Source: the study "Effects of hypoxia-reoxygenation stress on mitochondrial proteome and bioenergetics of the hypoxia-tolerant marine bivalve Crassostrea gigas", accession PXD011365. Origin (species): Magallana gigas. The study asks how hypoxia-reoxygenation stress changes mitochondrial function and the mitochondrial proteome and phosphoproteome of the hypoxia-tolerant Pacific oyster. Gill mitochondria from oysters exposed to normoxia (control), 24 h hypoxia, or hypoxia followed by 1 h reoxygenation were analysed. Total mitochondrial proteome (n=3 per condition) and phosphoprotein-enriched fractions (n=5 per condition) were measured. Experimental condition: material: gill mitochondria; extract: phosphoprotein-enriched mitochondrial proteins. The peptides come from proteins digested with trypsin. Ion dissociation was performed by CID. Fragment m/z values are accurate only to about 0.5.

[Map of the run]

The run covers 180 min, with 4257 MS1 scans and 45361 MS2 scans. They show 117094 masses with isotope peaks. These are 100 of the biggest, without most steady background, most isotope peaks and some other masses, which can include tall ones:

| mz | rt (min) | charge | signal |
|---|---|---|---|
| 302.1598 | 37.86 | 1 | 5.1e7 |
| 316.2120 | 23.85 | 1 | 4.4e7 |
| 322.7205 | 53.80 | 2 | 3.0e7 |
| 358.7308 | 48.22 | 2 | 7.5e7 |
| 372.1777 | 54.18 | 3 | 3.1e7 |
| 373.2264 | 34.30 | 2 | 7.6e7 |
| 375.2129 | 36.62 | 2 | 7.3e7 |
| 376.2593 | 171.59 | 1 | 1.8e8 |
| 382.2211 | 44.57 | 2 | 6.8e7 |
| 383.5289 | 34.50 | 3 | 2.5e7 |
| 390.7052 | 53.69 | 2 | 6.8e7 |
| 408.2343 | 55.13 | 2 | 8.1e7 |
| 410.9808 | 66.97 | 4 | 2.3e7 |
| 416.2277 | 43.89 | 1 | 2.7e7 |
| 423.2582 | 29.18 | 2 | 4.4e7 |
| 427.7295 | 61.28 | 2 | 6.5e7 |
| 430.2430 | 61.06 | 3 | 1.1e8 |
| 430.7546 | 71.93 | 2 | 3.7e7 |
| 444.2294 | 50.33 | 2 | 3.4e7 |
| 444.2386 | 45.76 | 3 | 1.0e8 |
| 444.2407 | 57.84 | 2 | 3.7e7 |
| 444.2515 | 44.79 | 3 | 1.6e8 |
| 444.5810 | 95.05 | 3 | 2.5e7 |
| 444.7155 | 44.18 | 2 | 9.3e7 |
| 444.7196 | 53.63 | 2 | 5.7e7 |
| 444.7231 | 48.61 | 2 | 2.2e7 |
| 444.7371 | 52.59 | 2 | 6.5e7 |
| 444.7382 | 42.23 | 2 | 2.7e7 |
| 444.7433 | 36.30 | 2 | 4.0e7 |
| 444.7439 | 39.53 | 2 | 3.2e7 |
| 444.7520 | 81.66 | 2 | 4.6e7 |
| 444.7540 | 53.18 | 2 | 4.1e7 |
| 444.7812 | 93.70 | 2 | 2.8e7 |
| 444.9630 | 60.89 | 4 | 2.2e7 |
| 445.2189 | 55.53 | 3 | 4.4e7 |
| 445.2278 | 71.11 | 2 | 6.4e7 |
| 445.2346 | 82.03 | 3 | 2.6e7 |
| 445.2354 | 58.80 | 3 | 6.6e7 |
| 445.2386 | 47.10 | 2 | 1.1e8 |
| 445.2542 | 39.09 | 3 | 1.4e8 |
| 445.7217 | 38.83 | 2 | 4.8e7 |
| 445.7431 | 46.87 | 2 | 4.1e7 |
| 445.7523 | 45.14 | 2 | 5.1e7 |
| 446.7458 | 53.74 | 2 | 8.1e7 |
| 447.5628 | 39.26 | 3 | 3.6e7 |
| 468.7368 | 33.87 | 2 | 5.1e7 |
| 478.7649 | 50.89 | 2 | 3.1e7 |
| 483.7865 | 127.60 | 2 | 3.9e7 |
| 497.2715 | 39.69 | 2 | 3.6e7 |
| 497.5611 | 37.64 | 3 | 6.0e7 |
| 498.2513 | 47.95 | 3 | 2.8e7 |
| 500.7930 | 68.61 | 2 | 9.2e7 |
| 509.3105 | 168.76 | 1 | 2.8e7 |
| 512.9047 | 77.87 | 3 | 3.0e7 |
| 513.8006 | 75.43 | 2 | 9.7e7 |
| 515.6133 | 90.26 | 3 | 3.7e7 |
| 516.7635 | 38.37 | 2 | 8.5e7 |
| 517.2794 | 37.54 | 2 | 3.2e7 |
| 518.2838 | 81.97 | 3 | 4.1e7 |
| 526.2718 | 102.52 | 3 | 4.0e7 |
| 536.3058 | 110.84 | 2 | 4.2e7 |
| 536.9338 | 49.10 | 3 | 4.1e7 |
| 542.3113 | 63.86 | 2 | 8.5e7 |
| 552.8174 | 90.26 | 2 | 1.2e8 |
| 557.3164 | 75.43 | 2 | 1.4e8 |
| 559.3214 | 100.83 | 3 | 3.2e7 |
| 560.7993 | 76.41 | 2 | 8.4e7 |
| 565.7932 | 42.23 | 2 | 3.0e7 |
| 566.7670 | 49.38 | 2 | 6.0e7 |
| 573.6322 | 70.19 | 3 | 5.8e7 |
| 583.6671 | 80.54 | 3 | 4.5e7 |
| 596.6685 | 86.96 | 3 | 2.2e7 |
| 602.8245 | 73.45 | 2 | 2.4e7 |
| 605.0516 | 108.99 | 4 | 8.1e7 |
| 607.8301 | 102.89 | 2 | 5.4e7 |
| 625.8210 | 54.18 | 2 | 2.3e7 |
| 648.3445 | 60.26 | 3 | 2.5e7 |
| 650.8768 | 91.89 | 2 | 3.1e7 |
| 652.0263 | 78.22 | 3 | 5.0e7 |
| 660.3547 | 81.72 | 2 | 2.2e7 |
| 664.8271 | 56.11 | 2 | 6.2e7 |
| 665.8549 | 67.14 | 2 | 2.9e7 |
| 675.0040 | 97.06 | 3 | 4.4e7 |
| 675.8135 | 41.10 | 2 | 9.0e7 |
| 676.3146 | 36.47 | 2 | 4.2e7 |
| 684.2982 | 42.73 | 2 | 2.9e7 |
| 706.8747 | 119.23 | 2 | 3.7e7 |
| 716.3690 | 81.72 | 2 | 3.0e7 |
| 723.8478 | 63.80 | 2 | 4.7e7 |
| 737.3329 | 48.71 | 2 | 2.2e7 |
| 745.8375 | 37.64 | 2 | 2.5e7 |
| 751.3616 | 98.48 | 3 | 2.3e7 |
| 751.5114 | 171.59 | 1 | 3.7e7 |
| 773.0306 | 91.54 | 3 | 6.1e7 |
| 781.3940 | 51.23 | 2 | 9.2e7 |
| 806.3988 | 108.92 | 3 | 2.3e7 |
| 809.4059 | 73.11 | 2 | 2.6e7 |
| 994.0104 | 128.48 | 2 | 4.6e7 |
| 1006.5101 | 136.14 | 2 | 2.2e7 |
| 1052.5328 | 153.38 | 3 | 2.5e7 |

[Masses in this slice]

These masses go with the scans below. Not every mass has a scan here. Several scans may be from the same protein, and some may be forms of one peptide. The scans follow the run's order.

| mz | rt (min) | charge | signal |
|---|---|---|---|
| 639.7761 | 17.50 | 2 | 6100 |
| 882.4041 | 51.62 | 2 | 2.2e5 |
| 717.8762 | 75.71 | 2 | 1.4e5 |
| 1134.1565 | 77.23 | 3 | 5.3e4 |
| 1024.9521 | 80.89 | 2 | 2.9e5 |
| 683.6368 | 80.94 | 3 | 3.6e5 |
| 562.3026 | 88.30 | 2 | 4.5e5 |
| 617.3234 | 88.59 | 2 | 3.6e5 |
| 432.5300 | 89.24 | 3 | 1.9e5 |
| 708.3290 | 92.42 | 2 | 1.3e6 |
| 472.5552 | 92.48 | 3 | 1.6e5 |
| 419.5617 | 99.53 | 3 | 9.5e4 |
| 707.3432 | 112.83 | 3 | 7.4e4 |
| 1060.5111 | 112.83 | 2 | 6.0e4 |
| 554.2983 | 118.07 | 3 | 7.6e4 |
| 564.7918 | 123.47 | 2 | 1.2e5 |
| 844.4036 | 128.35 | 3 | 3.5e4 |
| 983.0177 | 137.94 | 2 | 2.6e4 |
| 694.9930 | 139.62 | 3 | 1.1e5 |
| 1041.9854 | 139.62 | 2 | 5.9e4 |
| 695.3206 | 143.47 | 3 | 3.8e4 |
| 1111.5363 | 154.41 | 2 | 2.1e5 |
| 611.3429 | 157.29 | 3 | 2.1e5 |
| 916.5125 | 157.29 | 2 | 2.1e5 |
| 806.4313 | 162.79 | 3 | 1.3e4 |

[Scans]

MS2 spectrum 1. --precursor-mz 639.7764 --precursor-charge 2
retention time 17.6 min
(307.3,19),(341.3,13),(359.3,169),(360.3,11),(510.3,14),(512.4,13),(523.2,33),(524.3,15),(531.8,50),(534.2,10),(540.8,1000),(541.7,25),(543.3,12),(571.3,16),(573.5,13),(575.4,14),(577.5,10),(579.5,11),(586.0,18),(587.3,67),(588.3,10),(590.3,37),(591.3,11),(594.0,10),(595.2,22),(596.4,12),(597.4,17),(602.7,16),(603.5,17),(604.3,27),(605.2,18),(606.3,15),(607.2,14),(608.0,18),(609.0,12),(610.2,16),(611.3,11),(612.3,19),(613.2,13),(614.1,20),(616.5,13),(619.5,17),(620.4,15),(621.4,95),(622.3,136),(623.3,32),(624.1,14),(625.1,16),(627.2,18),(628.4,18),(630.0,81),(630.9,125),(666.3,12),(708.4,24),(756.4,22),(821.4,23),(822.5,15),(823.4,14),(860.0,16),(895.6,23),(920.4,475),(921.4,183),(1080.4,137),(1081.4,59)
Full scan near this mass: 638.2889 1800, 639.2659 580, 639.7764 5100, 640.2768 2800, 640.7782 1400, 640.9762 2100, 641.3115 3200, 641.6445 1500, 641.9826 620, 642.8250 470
Fragment matches: y(4) (523.2); y(6) (708.4); y(8) (920.4); y(9) (1080.4); y(9)++ (540.8); y(10)++ (590.3); b(3) (359.3); b(7) (756.4); y(9)-H2O++ (531.8); precursor-H2O++ (630.9); b(3) M+1 (360.3); y(4) M+1 (524.3); y(8) M+1 (921.4); y(9) M+1 (1081.4)
Best hit: VVC(cam)PDGQSEC(cam)K (99%)
From: Granulins domain-containing protein (A0A8W8MQI2, Magallana gigas)

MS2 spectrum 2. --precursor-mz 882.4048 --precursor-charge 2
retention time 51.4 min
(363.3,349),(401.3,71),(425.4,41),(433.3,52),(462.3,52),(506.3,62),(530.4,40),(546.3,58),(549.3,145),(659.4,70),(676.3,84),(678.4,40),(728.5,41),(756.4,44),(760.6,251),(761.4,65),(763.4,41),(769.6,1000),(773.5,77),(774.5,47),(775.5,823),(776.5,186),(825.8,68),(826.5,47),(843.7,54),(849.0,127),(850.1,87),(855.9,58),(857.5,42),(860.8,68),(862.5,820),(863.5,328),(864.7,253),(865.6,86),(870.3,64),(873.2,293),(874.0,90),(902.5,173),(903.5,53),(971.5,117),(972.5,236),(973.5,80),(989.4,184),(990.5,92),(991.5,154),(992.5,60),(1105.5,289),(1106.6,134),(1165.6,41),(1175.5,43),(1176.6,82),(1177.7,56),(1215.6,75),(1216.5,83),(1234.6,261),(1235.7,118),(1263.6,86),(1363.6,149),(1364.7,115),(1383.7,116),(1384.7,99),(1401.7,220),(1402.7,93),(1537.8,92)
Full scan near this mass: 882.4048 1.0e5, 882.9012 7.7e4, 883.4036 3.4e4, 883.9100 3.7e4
Fragment matches: y(3) (363.3); y(4) (462.3); y(5) (549.3); y(6) (678.4); y(7) (775.5); y(8) (862.5); y(9) (991.5); y(10) (1105.5); y(11) (1234.6); y(12) (1363.6); y(13) (1537.8); y(13)++ (769.6); y(14)++ (825.8); b(3) (401.3); b(4) (530.4); b(5) (659.4); b(6) (773.5); b(7) (902.5); b(8) (989.4); b(10) (1215.6); b(12) (1401.7); y(11)-H2O (1216.5); b(6)-NH3 (756.4); b(8)-H2O (971.5); b(8)-NH3 (972.5); b(12)-H2O (1383.7); b(6) M+1 (774.5); y(7) M+1 (776.5); y(8) M+1 (863.5); b(7) M+1 (903.5); b(8) M+1 (990.5); y(9) M+1 (992.5); y(10) M+1 (1106.6); y(11) M+1 (1235.7); y(12) M+1 (1364.7); b(12) M+1 (1402.7)
Best hit: ILC(pam)EENESPESVSEK (90%)
From: Threonine synthase-like 1 (CGI_10009616, K1PRV2, Magallana gigas)

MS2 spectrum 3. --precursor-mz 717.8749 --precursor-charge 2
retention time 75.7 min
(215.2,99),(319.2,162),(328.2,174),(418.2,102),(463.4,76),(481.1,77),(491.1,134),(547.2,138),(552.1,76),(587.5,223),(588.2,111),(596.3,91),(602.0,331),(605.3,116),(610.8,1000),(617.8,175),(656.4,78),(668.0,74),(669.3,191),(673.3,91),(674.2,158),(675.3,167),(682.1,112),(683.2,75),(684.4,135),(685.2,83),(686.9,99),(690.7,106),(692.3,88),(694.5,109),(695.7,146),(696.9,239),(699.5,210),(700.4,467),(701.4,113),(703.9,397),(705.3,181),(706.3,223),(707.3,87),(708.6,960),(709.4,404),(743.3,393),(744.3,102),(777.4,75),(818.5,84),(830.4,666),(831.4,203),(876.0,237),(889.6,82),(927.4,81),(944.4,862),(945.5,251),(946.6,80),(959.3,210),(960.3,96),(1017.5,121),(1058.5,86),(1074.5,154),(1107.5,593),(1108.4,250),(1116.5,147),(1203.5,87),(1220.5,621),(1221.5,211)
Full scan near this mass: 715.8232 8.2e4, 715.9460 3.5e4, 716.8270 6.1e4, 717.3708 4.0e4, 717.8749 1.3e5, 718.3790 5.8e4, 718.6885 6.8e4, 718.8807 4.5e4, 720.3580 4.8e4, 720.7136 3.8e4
Fragment matches: y(3) (319.2); y(4) (418.2); y(5) (547.2); y(7) (743.3); y(8) (830.4); y(9) (944.4); y(10) (1107.5); y(11) (1220.5); y(11)++ (610.8); b(2) (215.2); b(3) (328.2); b(4) (491.1); b(5) (605.3); b(6) (692.3); b(9) (1017.5); b(10) (1116.5); y(9)-NH3 (927.4); b(6)-H2O (674.2); b(6)-NH3 (675.3); a(4) (463.4); precursor-H2O++ (708.6); y(7) M+1 (744.3); y(8) M+1 (831.4); y(9) M+1 (945.5); y(10) M+1 (1108.4); y(11) M+1 (1221.5)
Best hit: TILYNSPVEVDGK (99%)
From: Serine/threonine-protein phosphatase 6 regulatory subunit 3 (A0A8W8J921, Magallana gigas)

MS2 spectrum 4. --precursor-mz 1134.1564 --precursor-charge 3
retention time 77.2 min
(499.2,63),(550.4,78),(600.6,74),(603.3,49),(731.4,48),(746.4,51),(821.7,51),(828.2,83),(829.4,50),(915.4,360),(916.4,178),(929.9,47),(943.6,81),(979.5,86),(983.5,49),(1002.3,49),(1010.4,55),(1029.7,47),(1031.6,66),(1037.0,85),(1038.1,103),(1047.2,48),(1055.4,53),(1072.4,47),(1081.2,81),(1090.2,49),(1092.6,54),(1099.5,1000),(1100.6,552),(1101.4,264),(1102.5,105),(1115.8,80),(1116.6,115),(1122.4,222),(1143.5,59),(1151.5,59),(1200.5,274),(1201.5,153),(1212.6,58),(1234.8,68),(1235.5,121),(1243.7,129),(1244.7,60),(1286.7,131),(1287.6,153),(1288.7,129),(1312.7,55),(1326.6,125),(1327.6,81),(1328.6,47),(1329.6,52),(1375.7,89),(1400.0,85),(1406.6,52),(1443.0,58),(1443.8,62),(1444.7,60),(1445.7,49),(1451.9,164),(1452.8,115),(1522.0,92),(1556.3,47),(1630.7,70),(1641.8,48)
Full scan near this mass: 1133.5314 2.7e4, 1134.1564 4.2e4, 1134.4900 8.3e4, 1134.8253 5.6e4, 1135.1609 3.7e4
Fragment matches: y(5) (603.3); y(6) (731.4); y(8) (915.4); y(9) (1002.3); y(10) (1099.5); y(11) (1200.5); y(12) (1329.6); y(15) (1630.7); y(19)++ (1038.1); y(26)++ (1451.9); b(5) (499.2); b(9) (983.5); b(11) (1212.6); b(12) (1326.6); b(15) (1641.8); b(15)++ (821.7); b(17)++ (943.6); b(21)++ (1151.5); b(23)++ (1243.7); b(26)++ (1400.0); b(28)++ (1522.0); y(12)-NH3 (1312.7); b(13)-NH3 (1406.6); b(29)-H2O++ (1556.3); y(8) M+1 (916.4); y(10) M+1 (1100.6); y(11) M+1 (1201.5); b(12) M+1 (1327.6)
Best hit: KVEAAPEEEDNNPFAEDADETPSPSQEDSPR (99%)
From: Protein kinase C and casein kinase substrate in neurons protein 1 (A0A8W8N328, Magallana gigas)

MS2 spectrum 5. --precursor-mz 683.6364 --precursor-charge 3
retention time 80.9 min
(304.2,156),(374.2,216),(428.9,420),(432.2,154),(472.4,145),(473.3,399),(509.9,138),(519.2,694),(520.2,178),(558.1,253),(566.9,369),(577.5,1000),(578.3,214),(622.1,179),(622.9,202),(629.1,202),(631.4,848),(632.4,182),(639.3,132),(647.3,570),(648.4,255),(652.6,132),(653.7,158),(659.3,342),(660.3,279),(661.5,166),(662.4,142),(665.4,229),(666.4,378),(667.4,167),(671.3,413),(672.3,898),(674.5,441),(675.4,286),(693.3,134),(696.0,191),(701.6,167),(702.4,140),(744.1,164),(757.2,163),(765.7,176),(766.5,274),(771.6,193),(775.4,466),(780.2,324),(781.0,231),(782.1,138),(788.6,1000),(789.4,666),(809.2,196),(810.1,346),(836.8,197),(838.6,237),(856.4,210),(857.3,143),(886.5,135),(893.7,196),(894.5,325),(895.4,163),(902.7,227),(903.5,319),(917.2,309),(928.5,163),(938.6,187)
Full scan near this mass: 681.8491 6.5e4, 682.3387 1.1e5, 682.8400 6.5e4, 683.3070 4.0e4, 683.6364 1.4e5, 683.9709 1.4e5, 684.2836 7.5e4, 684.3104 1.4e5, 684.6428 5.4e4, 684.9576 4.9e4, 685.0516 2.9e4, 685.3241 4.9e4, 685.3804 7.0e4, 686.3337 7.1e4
Fragment matches: y(2) (304.2); y(3) (432.2); y(4) (519.2); y(5) (647.3); y(6) (775.4); y(7) (903.5); y(8)++ (509.9); y(9)++ (566.9); y(10)++ (631.4); y(11)++ (696.0); y(13)++ (838.6); b(3) (374.2); b(4) (473.3); b(5) (659.3); b(7) (917.2); y(4) M+1 (520.2); y(5) M+1 (648.4)
Best hit: IMEVWEENDQQQSQER (99%)
From: Serine/threonine-protein phosphatase 6 regulatory subunit 3 (A0A8W8J921, Magallana gigas)

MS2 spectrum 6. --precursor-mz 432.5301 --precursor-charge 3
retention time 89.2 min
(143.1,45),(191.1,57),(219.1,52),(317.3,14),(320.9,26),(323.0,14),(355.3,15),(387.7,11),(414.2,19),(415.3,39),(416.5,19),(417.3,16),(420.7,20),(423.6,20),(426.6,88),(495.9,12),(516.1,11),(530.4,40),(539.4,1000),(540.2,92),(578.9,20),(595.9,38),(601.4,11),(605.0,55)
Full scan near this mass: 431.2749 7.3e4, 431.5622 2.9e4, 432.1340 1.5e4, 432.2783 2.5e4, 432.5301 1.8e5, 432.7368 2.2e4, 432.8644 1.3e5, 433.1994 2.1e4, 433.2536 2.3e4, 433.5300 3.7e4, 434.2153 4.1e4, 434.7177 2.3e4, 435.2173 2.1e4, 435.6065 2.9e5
Fragment matches: y(5) (601.4); y(9)++ (539.4); y(10)++ (605.0); b(2) (219.1); y(10)-H2O++ (595.9); a(2) (191.1); precursor-H2O+++ (426.6)
Best hit: SMSELFDMAHK (99%)
From: a variant or close relative of Threonine synthase-like 1 (CGI_10009616, K1PRV2, Magallana gigas)

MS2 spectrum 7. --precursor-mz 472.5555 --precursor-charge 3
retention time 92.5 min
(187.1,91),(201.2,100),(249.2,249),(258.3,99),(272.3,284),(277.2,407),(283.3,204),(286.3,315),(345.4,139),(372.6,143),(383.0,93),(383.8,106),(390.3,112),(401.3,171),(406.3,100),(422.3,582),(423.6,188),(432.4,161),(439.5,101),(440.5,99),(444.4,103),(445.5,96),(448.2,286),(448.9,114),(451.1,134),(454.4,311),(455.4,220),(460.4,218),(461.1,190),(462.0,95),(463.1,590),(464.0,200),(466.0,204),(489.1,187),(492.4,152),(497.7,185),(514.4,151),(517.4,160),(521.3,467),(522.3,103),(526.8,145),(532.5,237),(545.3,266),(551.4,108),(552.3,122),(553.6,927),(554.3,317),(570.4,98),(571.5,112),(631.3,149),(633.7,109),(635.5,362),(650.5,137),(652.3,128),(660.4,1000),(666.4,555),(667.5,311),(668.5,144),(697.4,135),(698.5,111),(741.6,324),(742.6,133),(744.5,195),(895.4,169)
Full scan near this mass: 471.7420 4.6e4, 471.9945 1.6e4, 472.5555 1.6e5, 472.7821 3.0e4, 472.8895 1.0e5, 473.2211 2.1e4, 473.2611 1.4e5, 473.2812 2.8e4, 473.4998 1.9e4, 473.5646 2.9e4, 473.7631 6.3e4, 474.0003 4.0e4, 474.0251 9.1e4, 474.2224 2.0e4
Fragment matches: y(3) (422.3); y(5) (650.5); y(6)++ (383.0); y(9)++ (570.4); b(2) (277.2); b(3) (406.3); b(5) (652.3); b(6)++ (383.8); b(9)++ (571.5); b(10)++ (635.5); a(2) (249.2); b(7)++ or y(7)++ (448.2); y(4) or b(4) (521.3); b(7) or y(7) (895.4)
Best hit: YIEDMNEVFQK (99%)
From: Protein kinase C and casein kinase substrate in neurons protein 1 (A0A8W8N328, Magallana gigas)

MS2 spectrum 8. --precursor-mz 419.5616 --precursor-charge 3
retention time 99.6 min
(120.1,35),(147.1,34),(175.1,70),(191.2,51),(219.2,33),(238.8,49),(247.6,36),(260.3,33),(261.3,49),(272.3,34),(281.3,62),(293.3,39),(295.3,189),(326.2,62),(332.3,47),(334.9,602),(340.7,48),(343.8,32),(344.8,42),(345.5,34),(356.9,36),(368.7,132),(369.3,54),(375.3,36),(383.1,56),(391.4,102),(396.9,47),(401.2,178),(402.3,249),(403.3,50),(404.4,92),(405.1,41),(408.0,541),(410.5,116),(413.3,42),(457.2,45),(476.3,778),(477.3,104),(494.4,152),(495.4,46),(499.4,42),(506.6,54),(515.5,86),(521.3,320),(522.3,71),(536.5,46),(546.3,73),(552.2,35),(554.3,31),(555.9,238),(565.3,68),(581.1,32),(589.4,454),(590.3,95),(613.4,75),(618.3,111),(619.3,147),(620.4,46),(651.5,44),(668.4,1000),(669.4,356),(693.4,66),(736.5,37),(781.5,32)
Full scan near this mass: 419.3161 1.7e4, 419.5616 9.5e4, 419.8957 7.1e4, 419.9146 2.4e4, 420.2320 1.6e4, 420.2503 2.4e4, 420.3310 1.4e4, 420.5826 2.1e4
Fragment matches: y(1) (147.1); y(2) (260.3); y(4) (521.3); y(5) (668.4); y(5)++ (334.9); y(6) (781.5); y(6)++ (391.4); b(4) (476.3); b(5) (589.4); b(5)++ (295.3); b(6) (736.5); b(6)++ (368.7); b(8)++ (499.4); b(9)++ or y(9)-H2O++ (555.9); imm. F (120.1); b(4) M+1 (477.3); y(4) M+1 (522.3); b(5) M+1 (590.3); y(5) M+1 (669.4)
Best hit: KSEMIFNFLK (99%)
From: Serine/threonine-protein phosphatase 6 regulatory subunit 3 (A0A8W8J921, Magallana gigas)

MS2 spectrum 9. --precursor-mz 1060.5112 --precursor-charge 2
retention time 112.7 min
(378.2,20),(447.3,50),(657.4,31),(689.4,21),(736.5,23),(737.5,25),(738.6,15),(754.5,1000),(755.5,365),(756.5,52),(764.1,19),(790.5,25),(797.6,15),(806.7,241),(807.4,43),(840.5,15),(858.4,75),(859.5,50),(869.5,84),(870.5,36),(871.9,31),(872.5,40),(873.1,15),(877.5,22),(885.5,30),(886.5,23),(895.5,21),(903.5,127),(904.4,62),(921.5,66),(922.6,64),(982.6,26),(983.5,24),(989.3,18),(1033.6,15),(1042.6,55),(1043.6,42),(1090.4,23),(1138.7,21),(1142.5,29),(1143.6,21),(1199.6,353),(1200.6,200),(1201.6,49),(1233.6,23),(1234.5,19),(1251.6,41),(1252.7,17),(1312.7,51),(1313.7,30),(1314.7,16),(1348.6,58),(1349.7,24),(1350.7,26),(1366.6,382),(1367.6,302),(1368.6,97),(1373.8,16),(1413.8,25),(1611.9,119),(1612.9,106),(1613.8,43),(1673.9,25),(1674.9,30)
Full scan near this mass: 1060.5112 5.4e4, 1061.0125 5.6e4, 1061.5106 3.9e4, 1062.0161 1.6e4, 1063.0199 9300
Fragment matches: y(4) (447.3); y(6) (657.4); y(7) (754.5); y(8) (869.5); y(9) (982.6); y(11) (1199.6); y(12) (1312.7); y(13) (1413.8); y(15) (1611.9); y(15)++ (806.7); b(3) (378.2); b(8) (921.5); b(11) (1251.6); b(12) (1366.6); b(15) (1673.9); y(7)-H2O (736.5); y(7)-NH3 (737.5); b(6)-H2O (689.4); b(7)-H2O (790.5); b(8)-H2O (903.5); b(11)-H2O (1233.6); b(12)-H2O (1348.6); y(7)-NH3 M+1 (738.6); y(7) M+1 (755.5); y(8) M+1 (870.5); y(11) M+1 (1200.6); b(11)-H2O M+1 (1234.5); b(11) M+1 (1252.7); y(12) M+1 (1313.7); b(12)-H2O M+1 (1349.7); b(12) M+1 (1367.6); y(15) M+1 (1612.9); b(15) M+1 (1674.9)
Best hit: FETMPTTIGC(cam)LDPPLGNTR (99%)
From: Serine/threonine-protein phosphatase 6 regulatory subunit 3 (A0A8W8J921, Magallana gigas)

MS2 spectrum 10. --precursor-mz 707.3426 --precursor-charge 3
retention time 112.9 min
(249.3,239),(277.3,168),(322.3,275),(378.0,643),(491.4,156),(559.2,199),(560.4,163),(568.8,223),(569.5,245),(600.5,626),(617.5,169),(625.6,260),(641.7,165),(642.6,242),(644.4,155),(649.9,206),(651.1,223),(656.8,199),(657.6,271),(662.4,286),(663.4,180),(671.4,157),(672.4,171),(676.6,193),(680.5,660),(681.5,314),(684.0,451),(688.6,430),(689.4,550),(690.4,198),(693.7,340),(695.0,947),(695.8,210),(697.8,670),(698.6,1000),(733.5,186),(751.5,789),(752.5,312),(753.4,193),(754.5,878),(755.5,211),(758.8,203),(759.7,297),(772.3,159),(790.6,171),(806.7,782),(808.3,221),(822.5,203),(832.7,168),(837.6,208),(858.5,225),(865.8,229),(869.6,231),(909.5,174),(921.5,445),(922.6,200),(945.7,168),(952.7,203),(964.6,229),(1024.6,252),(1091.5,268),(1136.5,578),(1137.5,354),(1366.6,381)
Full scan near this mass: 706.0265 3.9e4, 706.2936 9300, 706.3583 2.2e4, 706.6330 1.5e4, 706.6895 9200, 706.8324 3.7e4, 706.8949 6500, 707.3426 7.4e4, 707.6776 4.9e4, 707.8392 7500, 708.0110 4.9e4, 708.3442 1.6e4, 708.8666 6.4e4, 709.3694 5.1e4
Same neutral mass as scan 9, at another charge and at about the same time. Shared peaks include that scan's b(8), b(12), y(7), y(8) and y(15)++.
Fragment matches: y(7) (754.5); y(8) (869.6); y(11)++ (600.5); y(12)++ (656.8); y(15)++ (806.7); b(2) (277.3); b(7) (808.3); b(8) (921.5); b(12) (1366.6); b(12)++ (684.0); b(15)++ (837.6); b(16)++ (865.8); b(11)-H2O++ (617.5); a(2) (249.3); y(7)++ or b(3) (378.0); b(18)-H2O++ or y(9)-H2O (964.6); y(7) M+1 (755.5)
Best hit: FETMPTTIGC(cam)LDPPLGNTR (99%)
From: Serine/threonine-protein phosphatase 6 regulatory subunit 3 (A0A8W8J921, Magallana gigas)

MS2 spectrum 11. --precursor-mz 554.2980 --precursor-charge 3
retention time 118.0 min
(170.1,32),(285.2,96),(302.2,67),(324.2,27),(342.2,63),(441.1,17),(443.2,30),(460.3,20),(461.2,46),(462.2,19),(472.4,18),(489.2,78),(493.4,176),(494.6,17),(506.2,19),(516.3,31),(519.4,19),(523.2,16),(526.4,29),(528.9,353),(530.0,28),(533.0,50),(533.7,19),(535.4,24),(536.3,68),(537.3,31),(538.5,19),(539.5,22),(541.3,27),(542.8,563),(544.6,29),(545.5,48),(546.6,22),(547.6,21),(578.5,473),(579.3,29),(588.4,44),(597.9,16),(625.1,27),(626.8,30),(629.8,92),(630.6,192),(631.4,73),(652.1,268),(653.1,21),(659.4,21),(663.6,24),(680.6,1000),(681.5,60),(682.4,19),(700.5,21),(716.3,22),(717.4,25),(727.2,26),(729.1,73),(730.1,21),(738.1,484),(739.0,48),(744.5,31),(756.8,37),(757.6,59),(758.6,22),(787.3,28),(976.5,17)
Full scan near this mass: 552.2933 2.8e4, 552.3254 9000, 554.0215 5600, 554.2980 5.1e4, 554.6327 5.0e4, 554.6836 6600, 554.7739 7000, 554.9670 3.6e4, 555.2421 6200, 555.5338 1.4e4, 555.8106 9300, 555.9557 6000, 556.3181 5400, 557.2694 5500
Fragment matches: y(4) (516.3); y(6) (744.5); y(9)++ (493.4); y(10)++ (528.9); y(11)++ (578.5); y(12)++ (652.1); y(13)++ (680.6); y(14)++ (738.1); b(2) (302.2); y(2)-H2O (285.2)
Best hit: WDGFVAGALLDVNKR (99%)
From: Serine/threonine-protein phosphatase 6 regulatory subunit 3 (A0A8W8J921, Magallana gigas)

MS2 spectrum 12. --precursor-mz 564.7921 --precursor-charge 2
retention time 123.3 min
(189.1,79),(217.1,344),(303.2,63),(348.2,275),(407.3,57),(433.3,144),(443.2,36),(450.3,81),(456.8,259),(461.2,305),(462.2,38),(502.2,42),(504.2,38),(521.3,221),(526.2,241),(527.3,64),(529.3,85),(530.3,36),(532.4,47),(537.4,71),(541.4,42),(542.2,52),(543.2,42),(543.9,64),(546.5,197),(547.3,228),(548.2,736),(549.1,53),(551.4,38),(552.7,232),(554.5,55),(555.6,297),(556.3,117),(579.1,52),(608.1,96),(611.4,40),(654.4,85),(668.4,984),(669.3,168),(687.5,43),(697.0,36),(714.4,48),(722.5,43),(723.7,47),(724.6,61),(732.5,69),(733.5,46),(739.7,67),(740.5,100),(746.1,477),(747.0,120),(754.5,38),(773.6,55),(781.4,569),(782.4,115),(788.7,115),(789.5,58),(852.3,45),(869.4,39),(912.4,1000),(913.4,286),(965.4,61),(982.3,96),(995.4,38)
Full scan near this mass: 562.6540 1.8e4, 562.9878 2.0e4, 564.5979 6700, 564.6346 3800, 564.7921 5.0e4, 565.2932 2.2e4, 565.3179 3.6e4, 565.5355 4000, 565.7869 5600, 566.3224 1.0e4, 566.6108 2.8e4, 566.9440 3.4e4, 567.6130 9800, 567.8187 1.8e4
Compared with scan 8, this peptide measures about 128.09 Da lighter. Recurring here: that scan's y(4), y(5) and y(6). Shifted by that mass: that scan's b(4) to 348.2 (b(3) here), b(5) to 461.2 (b(4) here), b(6) to 608.1 (b(5) here).
Fragment matches: y(3) (407.3); y(4) (521.3); y(5) (668.4); y(6) (781.4); y(7) (912.4); y(7)++ (456.8); b(2) (217.1); b(3) (348.2); b(4) (461.2); b(5) (608.1); b(7) (869.4); b(8) (982.3); y(4)-NH3 (504.2); b(4)-H2O (443.2); b(7)-NH3 (852.3); b(8)-NH3 (965.4); a(2) (189.1); precursor-H2O++ (555.6); b(4) M+1 (462.2); y(5) M+1 (669.3); y(6) M+1 (782.4); y(7) M+1 (913.4)
Best hit: SEMIFNFLK (99%)
From: Serine/threonine-protein phosphatase 6 regulatory subunit 3 (A0A8W8J921, Magallana gigas)

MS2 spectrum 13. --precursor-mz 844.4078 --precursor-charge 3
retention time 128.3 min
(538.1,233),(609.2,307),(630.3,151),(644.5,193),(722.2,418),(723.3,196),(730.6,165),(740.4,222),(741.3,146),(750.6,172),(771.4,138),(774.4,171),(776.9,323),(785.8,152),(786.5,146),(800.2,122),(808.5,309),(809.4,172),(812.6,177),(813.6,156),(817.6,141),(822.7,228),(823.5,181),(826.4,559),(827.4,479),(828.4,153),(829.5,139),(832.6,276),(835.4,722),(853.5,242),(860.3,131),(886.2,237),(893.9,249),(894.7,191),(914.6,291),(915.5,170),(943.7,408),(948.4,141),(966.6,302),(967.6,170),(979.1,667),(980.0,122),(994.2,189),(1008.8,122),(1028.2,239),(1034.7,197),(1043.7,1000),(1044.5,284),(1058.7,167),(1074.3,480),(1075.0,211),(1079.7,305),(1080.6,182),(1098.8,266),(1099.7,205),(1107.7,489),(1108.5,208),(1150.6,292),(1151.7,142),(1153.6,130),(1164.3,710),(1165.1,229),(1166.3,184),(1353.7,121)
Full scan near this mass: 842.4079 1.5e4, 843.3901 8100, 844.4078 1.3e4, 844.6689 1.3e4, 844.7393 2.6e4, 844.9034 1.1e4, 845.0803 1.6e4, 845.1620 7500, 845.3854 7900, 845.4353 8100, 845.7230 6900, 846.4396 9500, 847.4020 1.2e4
Fragment matches: y(7) (808.5); y(13)++ (750.6); y(14)++ (785.8); y(16)++ (886.2); y(17)++ (943.7); y(18)++ (979.1); y(19)++ (1043.7); y(20)++ (1107.7); y(21)++ (1164.3); y(7) M+1 (809.4)
Best hit: GM(ox)LQEADSLADLHNLVADNLM(ox)TK (90%)
From: Protein kinase C and casein kinase substrate in neurons protein 1 (A0A8W8N328, Magallana gigas)

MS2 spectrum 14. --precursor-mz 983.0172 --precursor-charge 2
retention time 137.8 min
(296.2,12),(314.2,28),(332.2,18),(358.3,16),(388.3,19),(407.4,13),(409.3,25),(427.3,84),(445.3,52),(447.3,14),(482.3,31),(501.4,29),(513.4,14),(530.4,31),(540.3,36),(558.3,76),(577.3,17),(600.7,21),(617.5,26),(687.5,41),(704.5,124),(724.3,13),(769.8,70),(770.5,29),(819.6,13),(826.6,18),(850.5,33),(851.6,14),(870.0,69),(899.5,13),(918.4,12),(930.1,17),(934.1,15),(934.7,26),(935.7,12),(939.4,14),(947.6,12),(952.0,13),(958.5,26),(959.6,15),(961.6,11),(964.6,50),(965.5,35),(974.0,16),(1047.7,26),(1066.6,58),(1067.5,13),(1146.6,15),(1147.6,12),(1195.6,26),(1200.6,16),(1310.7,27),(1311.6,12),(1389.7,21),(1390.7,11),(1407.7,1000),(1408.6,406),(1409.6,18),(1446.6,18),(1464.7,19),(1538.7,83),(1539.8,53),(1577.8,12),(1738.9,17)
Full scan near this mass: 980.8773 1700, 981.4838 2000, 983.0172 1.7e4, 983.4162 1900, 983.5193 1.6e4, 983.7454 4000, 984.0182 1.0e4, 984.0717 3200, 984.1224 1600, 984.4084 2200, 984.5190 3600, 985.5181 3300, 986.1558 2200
Fragment matches: y(4) (501.4); y(6) (687.5); y(7) (850.5); y(9) (1066.6); y(10) (1195.6); y(11) (1310.7); y(12) (1407.7); y(12)++ (704.5); y(13) (1538.7); y(13)++ (769.8); y(15)++ (870.0); b(3) (314.2); b(4) (427.3); b(5) (558.3); b(7) (770.5); b(13) (1464.7); y(12)-H2O (1389.7); b(4)-H2O (409.3); b(5)-H2O (540.3); a(5) (530.4); a(9) (958.5); y(7) M+1 (851.6); y(9) M+1 (1067.5); y(11) M+1 (1311.6); y(12) M+1 (1408.6); y(13) M+1 (1539.8)
Best hit: LISLMPDESEYSVLLQK (99%)
From: Importin-7 (CGI_10022530, K1QD40, Magallana gigas)

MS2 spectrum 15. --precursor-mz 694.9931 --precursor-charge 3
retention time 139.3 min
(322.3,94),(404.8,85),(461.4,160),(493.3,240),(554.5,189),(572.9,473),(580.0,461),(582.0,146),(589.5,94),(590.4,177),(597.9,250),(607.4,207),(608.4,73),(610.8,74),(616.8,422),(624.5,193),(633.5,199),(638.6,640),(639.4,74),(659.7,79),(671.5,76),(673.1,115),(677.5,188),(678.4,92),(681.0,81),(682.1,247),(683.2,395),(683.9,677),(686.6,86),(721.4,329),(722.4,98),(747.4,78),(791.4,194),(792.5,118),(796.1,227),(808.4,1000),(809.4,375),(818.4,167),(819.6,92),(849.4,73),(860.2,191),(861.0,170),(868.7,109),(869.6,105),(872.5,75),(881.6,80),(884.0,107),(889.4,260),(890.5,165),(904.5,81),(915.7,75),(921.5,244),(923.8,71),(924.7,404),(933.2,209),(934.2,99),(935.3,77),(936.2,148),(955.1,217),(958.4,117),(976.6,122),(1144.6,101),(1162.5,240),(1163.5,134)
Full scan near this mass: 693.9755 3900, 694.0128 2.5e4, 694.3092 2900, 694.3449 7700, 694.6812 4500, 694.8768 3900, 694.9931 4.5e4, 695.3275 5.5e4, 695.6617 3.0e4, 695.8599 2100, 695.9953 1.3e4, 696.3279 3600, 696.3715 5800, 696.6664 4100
Fragment matches: y(2) (322.3); y(4) (493.3); y(5) (607.4); y(6) (721.4); y(7) (808.4); y(7)++ (404.8); y(8) (921.5); y(8)++ (461.4); y(9)++ (554.5); y(10)++ (597.9); y(11)++ (633.5); y(13)++ (747.4); y(16)++ (933.2); b(5) (590.4); b(7) (818.4); b(8) (889.4); b(9) (976.6); b(10) (1162.5); b(10)++ (582.0); b(11)++ (638.6); b(12)++ (682.1); b(14)++ (796.1); b(16)++ (881.6); b(17)++ (955.1); y(7)-NH3 (791.4); y(8)-NH3 (904.5); y(11)-H2O++ (624.5); y(12)-H2O++ (681.0); b(9)-H2O (958.4); b(10)-H2O (1144.6); b(10)-H2O++ (572.9); b(12)-H2O++ (673.1); y(5) M+1 (608.4); y(6) M+1 (722.4); y(7)-NH3 M+1 (792.5); y(7) M+1 (809.4); b(7) M+1 (819.6); b(8) M+1 (890.5); b(10) M+1 (1163.5)
Best hit: AFQDQDLASWLSNNGNFR (99%)
From: Threonine synthase-like 1 (CGI_10009616, K1PRV2, Magallana gigas)

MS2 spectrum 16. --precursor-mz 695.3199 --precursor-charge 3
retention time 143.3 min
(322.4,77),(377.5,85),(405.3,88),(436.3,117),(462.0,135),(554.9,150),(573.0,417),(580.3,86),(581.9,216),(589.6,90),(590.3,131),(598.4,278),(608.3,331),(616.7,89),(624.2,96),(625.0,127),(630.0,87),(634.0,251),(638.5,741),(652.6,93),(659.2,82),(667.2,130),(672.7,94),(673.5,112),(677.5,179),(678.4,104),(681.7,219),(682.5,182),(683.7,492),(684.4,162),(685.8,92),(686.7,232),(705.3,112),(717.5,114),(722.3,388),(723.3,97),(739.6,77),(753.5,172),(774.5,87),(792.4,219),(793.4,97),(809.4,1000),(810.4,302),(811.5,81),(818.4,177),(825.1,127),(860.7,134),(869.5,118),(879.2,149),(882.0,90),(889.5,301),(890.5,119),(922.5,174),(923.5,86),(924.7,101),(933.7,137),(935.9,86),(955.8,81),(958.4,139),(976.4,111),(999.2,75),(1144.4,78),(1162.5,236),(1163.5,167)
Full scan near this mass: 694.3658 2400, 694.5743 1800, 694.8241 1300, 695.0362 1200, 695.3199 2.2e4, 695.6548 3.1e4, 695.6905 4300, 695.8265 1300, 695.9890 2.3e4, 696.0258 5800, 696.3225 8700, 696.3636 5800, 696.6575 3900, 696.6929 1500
Relative to scan 15, this peptide measures about 0.98 Da heavier. Recurring here: that scan's b(9), b(10), b(10)++, b(11)++, b(16)++, y(2), y(9)++ and y(16)++.
Fragment matches: y(2) (322.4); y(3) (436.3); y(5) (608.3); y(6) (722.3); y(7) (809.4); y(7)++ (405.3); y(8) (922.5); y(9)++ (554.9); y(10)++ (598.4); y(11)++ (634.0); y(15)++ (869.5); y(16)++ (933.7); b(5) (590.3); b(6) (705.3); b(7) (818.4); b(8) (889.5); b(9) (976.4); b(10) (1162.5); b(10)++ (581.9); b(11)++ (638.5); b(15)++ (825.1); b(16)++ (882.0); y(7)-NH3 (792.4); b(9)-H2O (958.4); b(10)-H2O++ (573.0); y(6) M+1 (723.3); y(7)-NH3 M+1 (793.4); y(7) M+1 (810.4); b(8) M+1 (890.5); y(8) M+1 (923.5); b(10) M+1 (1163.5)
Best hit: AFQDQDLASWLSNN(deam)GNFR (95%)
From: Threonine synthase-like 1 (CGI_10009616, K1PRV2, Magallana gigas)

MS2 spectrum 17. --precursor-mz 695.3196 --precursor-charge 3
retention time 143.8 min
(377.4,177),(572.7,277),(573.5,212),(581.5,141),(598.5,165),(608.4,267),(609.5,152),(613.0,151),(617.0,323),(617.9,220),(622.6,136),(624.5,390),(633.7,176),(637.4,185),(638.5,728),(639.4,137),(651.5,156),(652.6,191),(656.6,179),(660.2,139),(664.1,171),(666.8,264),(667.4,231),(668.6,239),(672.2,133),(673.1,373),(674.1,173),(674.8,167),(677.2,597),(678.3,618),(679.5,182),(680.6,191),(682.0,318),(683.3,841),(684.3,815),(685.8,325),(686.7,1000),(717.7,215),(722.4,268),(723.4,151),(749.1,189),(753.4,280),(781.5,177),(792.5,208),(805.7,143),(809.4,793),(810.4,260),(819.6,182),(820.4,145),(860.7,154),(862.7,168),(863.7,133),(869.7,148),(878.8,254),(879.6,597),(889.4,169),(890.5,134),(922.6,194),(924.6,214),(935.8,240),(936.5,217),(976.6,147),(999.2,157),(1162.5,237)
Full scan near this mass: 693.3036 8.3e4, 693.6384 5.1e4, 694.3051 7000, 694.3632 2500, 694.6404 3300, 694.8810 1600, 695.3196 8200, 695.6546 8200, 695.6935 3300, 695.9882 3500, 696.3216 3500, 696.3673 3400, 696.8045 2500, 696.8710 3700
Same precursor as scan 16. The peaks in common include that scan's b(11)++, y(5), y(6), y(7), y(8), y(10)++, y(11)++ and y(15)++.
Fragment matches: y(5) (608.4); y(6) (722.4); y(7) (809.4); y(8) (922.6); y(10)++ (598.5); y(11)++ (633.7); y(15)++ (869.7); b(8) (889.4); b(9) (976.6); b(10) (1162.5); b(11)++ (638.5); b(12)++ (682.0); b(12)-H2O++ (673.1); y(6) M+1 (723.4); y(7) M+1 (810.4)
Best hit: AFQDQDLASWLSNN(deam)GNFR (65%); AFQDQDLASWLSNNGN(deam)FR (5%)
From: Threonine synthase-like 1 (CGI_10009616, K1PRV2, Magallana gigas), if the peptide is right

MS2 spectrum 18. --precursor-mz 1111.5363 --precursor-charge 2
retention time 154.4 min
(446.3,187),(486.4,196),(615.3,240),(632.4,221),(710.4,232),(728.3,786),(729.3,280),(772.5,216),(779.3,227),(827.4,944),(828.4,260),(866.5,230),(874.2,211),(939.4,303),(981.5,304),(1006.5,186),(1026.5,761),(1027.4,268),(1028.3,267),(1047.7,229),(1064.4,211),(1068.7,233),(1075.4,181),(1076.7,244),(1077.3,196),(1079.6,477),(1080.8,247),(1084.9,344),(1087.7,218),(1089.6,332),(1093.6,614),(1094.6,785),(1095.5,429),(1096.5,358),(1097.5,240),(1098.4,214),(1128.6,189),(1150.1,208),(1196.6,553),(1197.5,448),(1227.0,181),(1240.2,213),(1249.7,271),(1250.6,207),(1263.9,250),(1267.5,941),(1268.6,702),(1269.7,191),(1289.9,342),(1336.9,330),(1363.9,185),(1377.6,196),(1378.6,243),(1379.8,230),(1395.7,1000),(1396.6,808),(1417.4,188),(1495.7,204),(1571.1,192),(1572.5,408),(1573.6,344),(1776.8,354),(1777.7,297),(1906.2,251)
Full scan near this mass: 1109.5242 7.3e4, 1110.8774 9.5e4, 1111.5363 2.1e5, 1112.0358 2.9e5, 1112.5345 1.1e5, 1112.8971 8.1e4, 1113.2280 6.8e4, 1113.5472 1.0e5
Fragment matches: y(4) (446.3); y(5) (632.4); y(6) (779.3); y(7) (866.5); y(8) (981.5); y(9) (1095.5); y(10) (1196.6); y(11) (1267.5); y(12) (1395.7); b(4) (486.4); b(5) (615.3); b(6) (728.3); b(7) (827.4); b(9) (1026.5); b(15) (1776.8); y(12)-H2O (1377.6); y(12)-NH3 (1378.6); b(6)-H2O (710.4); b(6) M+1 (729.3); b(7) M+1 (828.4); b(9) M+1 (1027.4); y(9) M+1 (1096.5); y(10) M+1 (1197.5); y(11) M+1 (1268.6); y(12) M+1 (1396.6); b(15) M+1 (1777.7)
Best hit: (ac)-SLNEELVQATNDSFWEIGK (99%)
From: Protein kinase C and casein kinase substrate in neurons protein 1 (A0A8W8N328, Magallana gigas)

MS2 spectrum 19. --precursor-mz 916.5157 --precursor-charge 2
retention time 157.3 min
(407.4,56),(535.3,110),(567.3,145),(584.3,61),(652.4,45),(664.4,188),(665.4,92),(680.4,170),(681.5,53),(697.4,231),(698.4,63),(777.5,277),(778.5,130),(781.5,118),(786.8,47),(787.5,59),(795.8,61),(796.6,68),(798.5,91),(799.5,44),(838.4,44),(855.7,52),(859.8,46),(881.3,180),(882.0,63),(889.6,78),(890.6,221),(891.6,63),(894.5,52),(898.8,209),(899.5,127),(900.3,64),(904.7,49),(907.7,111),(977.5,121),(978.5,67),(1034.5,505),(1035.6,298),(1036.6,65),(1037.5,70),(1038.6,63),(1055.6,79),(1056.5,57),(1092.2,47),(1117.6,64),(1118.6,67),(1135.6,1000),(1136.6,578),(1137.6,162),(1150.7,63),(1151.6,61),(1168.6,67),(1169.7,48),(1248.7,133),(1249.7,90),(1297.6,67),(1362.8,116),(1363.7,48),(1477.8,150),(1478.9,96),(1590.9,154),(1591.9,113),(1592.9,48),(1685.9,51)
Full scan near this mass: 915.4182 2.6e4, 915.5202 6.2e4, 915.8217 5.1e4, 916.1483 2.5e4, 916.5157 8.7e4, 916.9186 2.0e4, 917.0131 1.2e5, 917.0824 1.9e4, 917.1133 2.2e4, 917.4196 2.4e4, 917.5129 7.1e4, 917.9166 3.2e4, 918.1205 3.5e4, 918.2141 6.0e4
Fragment matches: y(3) (407.4); y(4) (535.3); y(5) (664.4); y(6) (777.5); y(7) (890.6); y(8) (977.5); y(9) (1034.5); y(10) (1135.6); y(11) (1248.7); y(12) (1362.8); y(13) (1477.8); y(14) (1590.9); b(5) (584.3); b(6) (697.4); b(7) (798.5); b(10) (1055.6); b(11) (1168.6); b(12) (1297.6); b(15) (1685.9); y(10)-H2O (1117.6); y(10)-NH3 (1118.6); b(5)-NH3 (567.3); b(6)-NH3 (680.4); b(7)-NH3 (781.5); b(8)-NH3 (838.4); b(10)-H2O (1037.5); b(11)-H2O (1150.7); precursor-H2O++ (907.7); y(5) M+1 (665.4); b(6)-NH3 M+1 (681.5); b(6) M+1 (698.4); y(6) M+1 (778.5); b(7) M+1 (799.5); y(7) M+1 (891.6); y(8) M+1 (978.5); y(9) M+1 (1035.6); b(10) M+1 (1056.5); y(10) M+1 (1136.6); b(11) M+1 (1169.7); y(11) M+1 (1249.7); y(12) M+1 (1363.7); y(13) M+1 (1478.9); y(14) M+1 (1591.9)
Best hit: LQIDNITGSILEQFLK (99%)
From: Importin-7 (CGI_10022530, K1QD40, Magallana gigas)

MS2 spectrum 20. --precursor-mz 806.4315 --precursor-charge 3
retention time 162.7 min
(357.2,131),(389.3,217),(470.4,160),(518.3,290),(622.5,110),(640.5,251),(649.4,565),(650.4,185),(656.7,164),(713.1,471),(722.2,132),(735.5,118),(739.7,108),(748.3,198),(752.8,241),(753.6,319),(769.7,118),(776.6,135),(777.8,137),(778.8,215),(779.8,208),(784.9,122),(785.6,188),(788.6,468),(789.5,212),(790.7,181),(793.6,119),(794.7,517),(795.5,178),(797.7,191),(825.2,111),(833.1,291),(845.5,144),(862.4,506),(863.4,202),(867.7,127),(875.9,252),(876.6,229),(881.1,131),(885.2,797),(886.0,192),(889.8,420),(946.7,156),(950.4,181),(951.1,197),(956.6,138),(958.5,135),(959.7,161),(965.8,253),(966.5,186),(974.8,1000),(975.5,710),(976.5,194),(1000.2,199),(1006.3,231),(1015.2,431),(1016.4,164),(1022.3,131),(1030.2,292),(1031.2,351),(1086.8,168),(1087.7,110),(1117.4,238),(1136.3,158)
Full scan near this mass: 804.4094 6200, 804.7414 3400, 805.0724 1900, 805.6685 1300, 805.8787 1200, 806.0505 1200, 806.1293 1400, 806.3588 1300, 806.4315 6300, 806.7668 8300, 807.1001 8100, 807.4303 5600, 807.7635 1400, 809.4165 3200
Fragment matches: y(3) (389.3); y(4) (518.3); y(5) (649.4); y(6) (748.3); y(7) (862.4); y(8) (975.5); y(14)++ (833.1); y(15)++ (889.8); y(17)++ (974.8); y(18)++ (1031.2); y(20)++ (1117.4); b(4) (357.2); b(5) (470.4); b(7) (640.5); b(8) (753.6); b(9) (867.7); b(14)++ (722.2); b(15)++ (778.8); b(17)++ (885.2); b(19)++ (1015.2); b(21)++ (1136.3); y(8)-NH3 (958.5); b(7)-H2O (622.5); b(8)-H2O (735.5); b(14)-H2O++ (713.1); b(15)-H2O++ (769.7); b(19)-H2O++ (1006.3); y(5) M+1 (650.4); y(7) M+1 (863.4); y(8) M+1 (976.5)
Best hit: AITALGILNTMETILNVMENQK (99%)
From: Importin-7 (CGI_10022530, K1QD40, Magallana gigas)

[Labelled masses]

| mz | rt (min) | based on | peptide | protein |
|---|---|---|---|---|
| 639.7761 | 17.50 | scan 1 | VVC(cam)PDGQSEC(cam)K | Granulins domain-containing protein (A0A8W8MQI2) |
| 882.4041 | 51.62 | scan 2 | ILC(pam)EENESPESVSEK | Threonine synthase-like 1 (K1PRV2) |
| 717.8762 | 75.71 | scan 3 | TILYNSPVEVDGK | Serine/threonine-protein phosphatase 6 regulatory subunit 3 (A0A8W8J921) |
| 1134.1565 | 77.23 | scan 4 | KVEAAPEEEDNNPFAEDADETPSPSQEDSPR | Protein kinase C and casein kinase substrate in neurons protein 1 (A0A8W8N328) |
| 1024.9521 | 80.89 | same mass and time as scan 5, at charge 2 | IMEVWEENDQQQSQER | Serine/threonine-protein phosphatase 6 regulatory subunit 3 (A0A8W8J921) |
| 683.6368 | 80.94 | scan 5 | IMEVWEENDQQQSQER | Serine/threonine-protein phosphatase 6 regulatory subunit 3 (A0A8W8J921) |
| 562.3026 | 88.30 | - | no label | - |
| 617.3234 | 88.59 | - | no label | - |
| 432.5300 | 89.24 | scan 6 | SMSELFDMAHK | a variant or close relative of Threonine synthase-like 1 (K1PRV2) |
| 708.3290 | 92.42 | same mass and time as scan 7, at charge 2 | YIEDMNEVFQK | Protein kinase C and casein kinase substrate in neurons protein 1 (A0A8W8N328) |
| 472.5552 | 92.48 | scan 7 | YIEDMNEVFQK | Protein kinase C and casein kinase substrate in neurons protein 1 (A0A8W8N328) |
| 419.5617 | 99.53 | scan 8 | KSEMIFNFLK | Serine/threonine-protein phosphatase 6 regulatory subunit 3 (A0A8W8J921) |
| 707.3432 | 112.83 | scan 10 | FETMPTTIGC(cam)LDPPLGNTR | Serine/threonine-protein phosphatase 6 regulatory subunit 3 (A0A8W8J921) |
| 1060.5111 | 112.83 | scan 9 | FETMPTTIGC(cam)LDPPLGNTR | Serine/threonine-protein phosphatase 6 regulatory subunit 3 (A0A8W8J921) |
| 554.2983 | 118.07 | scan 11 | WDGFVAGALLDVNKR | Serine/threonine-protein phosphatase 6 regulatory subunit 3 (A0A8W8J921) |
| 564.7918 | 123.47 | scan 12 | SEMIFNFLK | Serine/threonine-protein phosphatase 6 regulatory subunit 3 (A0A8W8J921) |
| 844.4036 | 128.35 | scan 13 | GM(ox)LQEADSLADLHNLVADNLM(ox)TK | Protein kinase C and casein kinase substrate in neurons protein 1 (A0A8W8N328) |
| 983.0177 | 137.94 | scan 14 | LISLMPDESEYSVLLQK | Importin-7 (K1QD40) |
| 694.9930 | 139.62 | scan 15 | AFQDQDLASWLSNNGNFR | Threonine synthase-like 1 (K1PRV2) |
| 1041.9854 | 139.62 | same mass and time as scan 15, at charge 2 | AFQDQDLASWLSNNGNFR | Threonine synthase-like 1 (K1PRV2) |
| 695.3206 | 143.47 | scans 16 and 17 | AFQDQDLASWLSNN(deam)GNFR | Threonine synthase-like 1 (K1PRV2) |
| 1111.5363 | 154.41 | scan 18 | (ac)-SLNEELVQATNDSFWEIGK | Protein kinase C and casein kinase substrate in neurons protein 1 (A0A8W8N328) |
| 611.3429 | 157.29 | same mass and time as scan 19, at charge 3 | LQIDNITGSILEQFLK | Importin-7 (K1QD40) |
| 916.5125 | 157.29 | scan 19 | LQIDNITGSILEQFLK | Importin-7 (K1QD40) |
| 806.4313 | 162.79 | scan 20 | AITALGILNTMETILNVMENQK | Importin-7 (K1QD40) |

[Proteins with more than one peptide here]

- Scans 2, 6, 15 and 16: 3 peptides of Threonine synthase-like 1 (CGI_10009616, K1PRV2, Magallana gigas) or of its close relatives. Scan 17 may belong here too.
- Scans 3, 5, 8, 9, 10, 11 and 12: 6 peptides of Serine/threonine-protein phosphatase 6 regulatory subunit 3 (A0A8W8J921, Magallana gigas). These scans cover residues 135-144, 328-346, 400-412, 431-446 and 491-505 of its 984 residues.
- Scans 4, 7, 13 and 18: 4 peptides of Protein kinase C and casein kinase substrate in neurons protein 1 (A0A8W8N328, Magallana gigas). These scans cover residues 2-20, 82-104, 218-228 and 383-413 of its 476 residues.
- Scans 14, 19 and 20: 3 peptides of Importin-7 (CGI_10022530, K1QD40, Magallana gigas). These scans cover residues 186-202, 604-625 and 951-966 of its 1183 residues.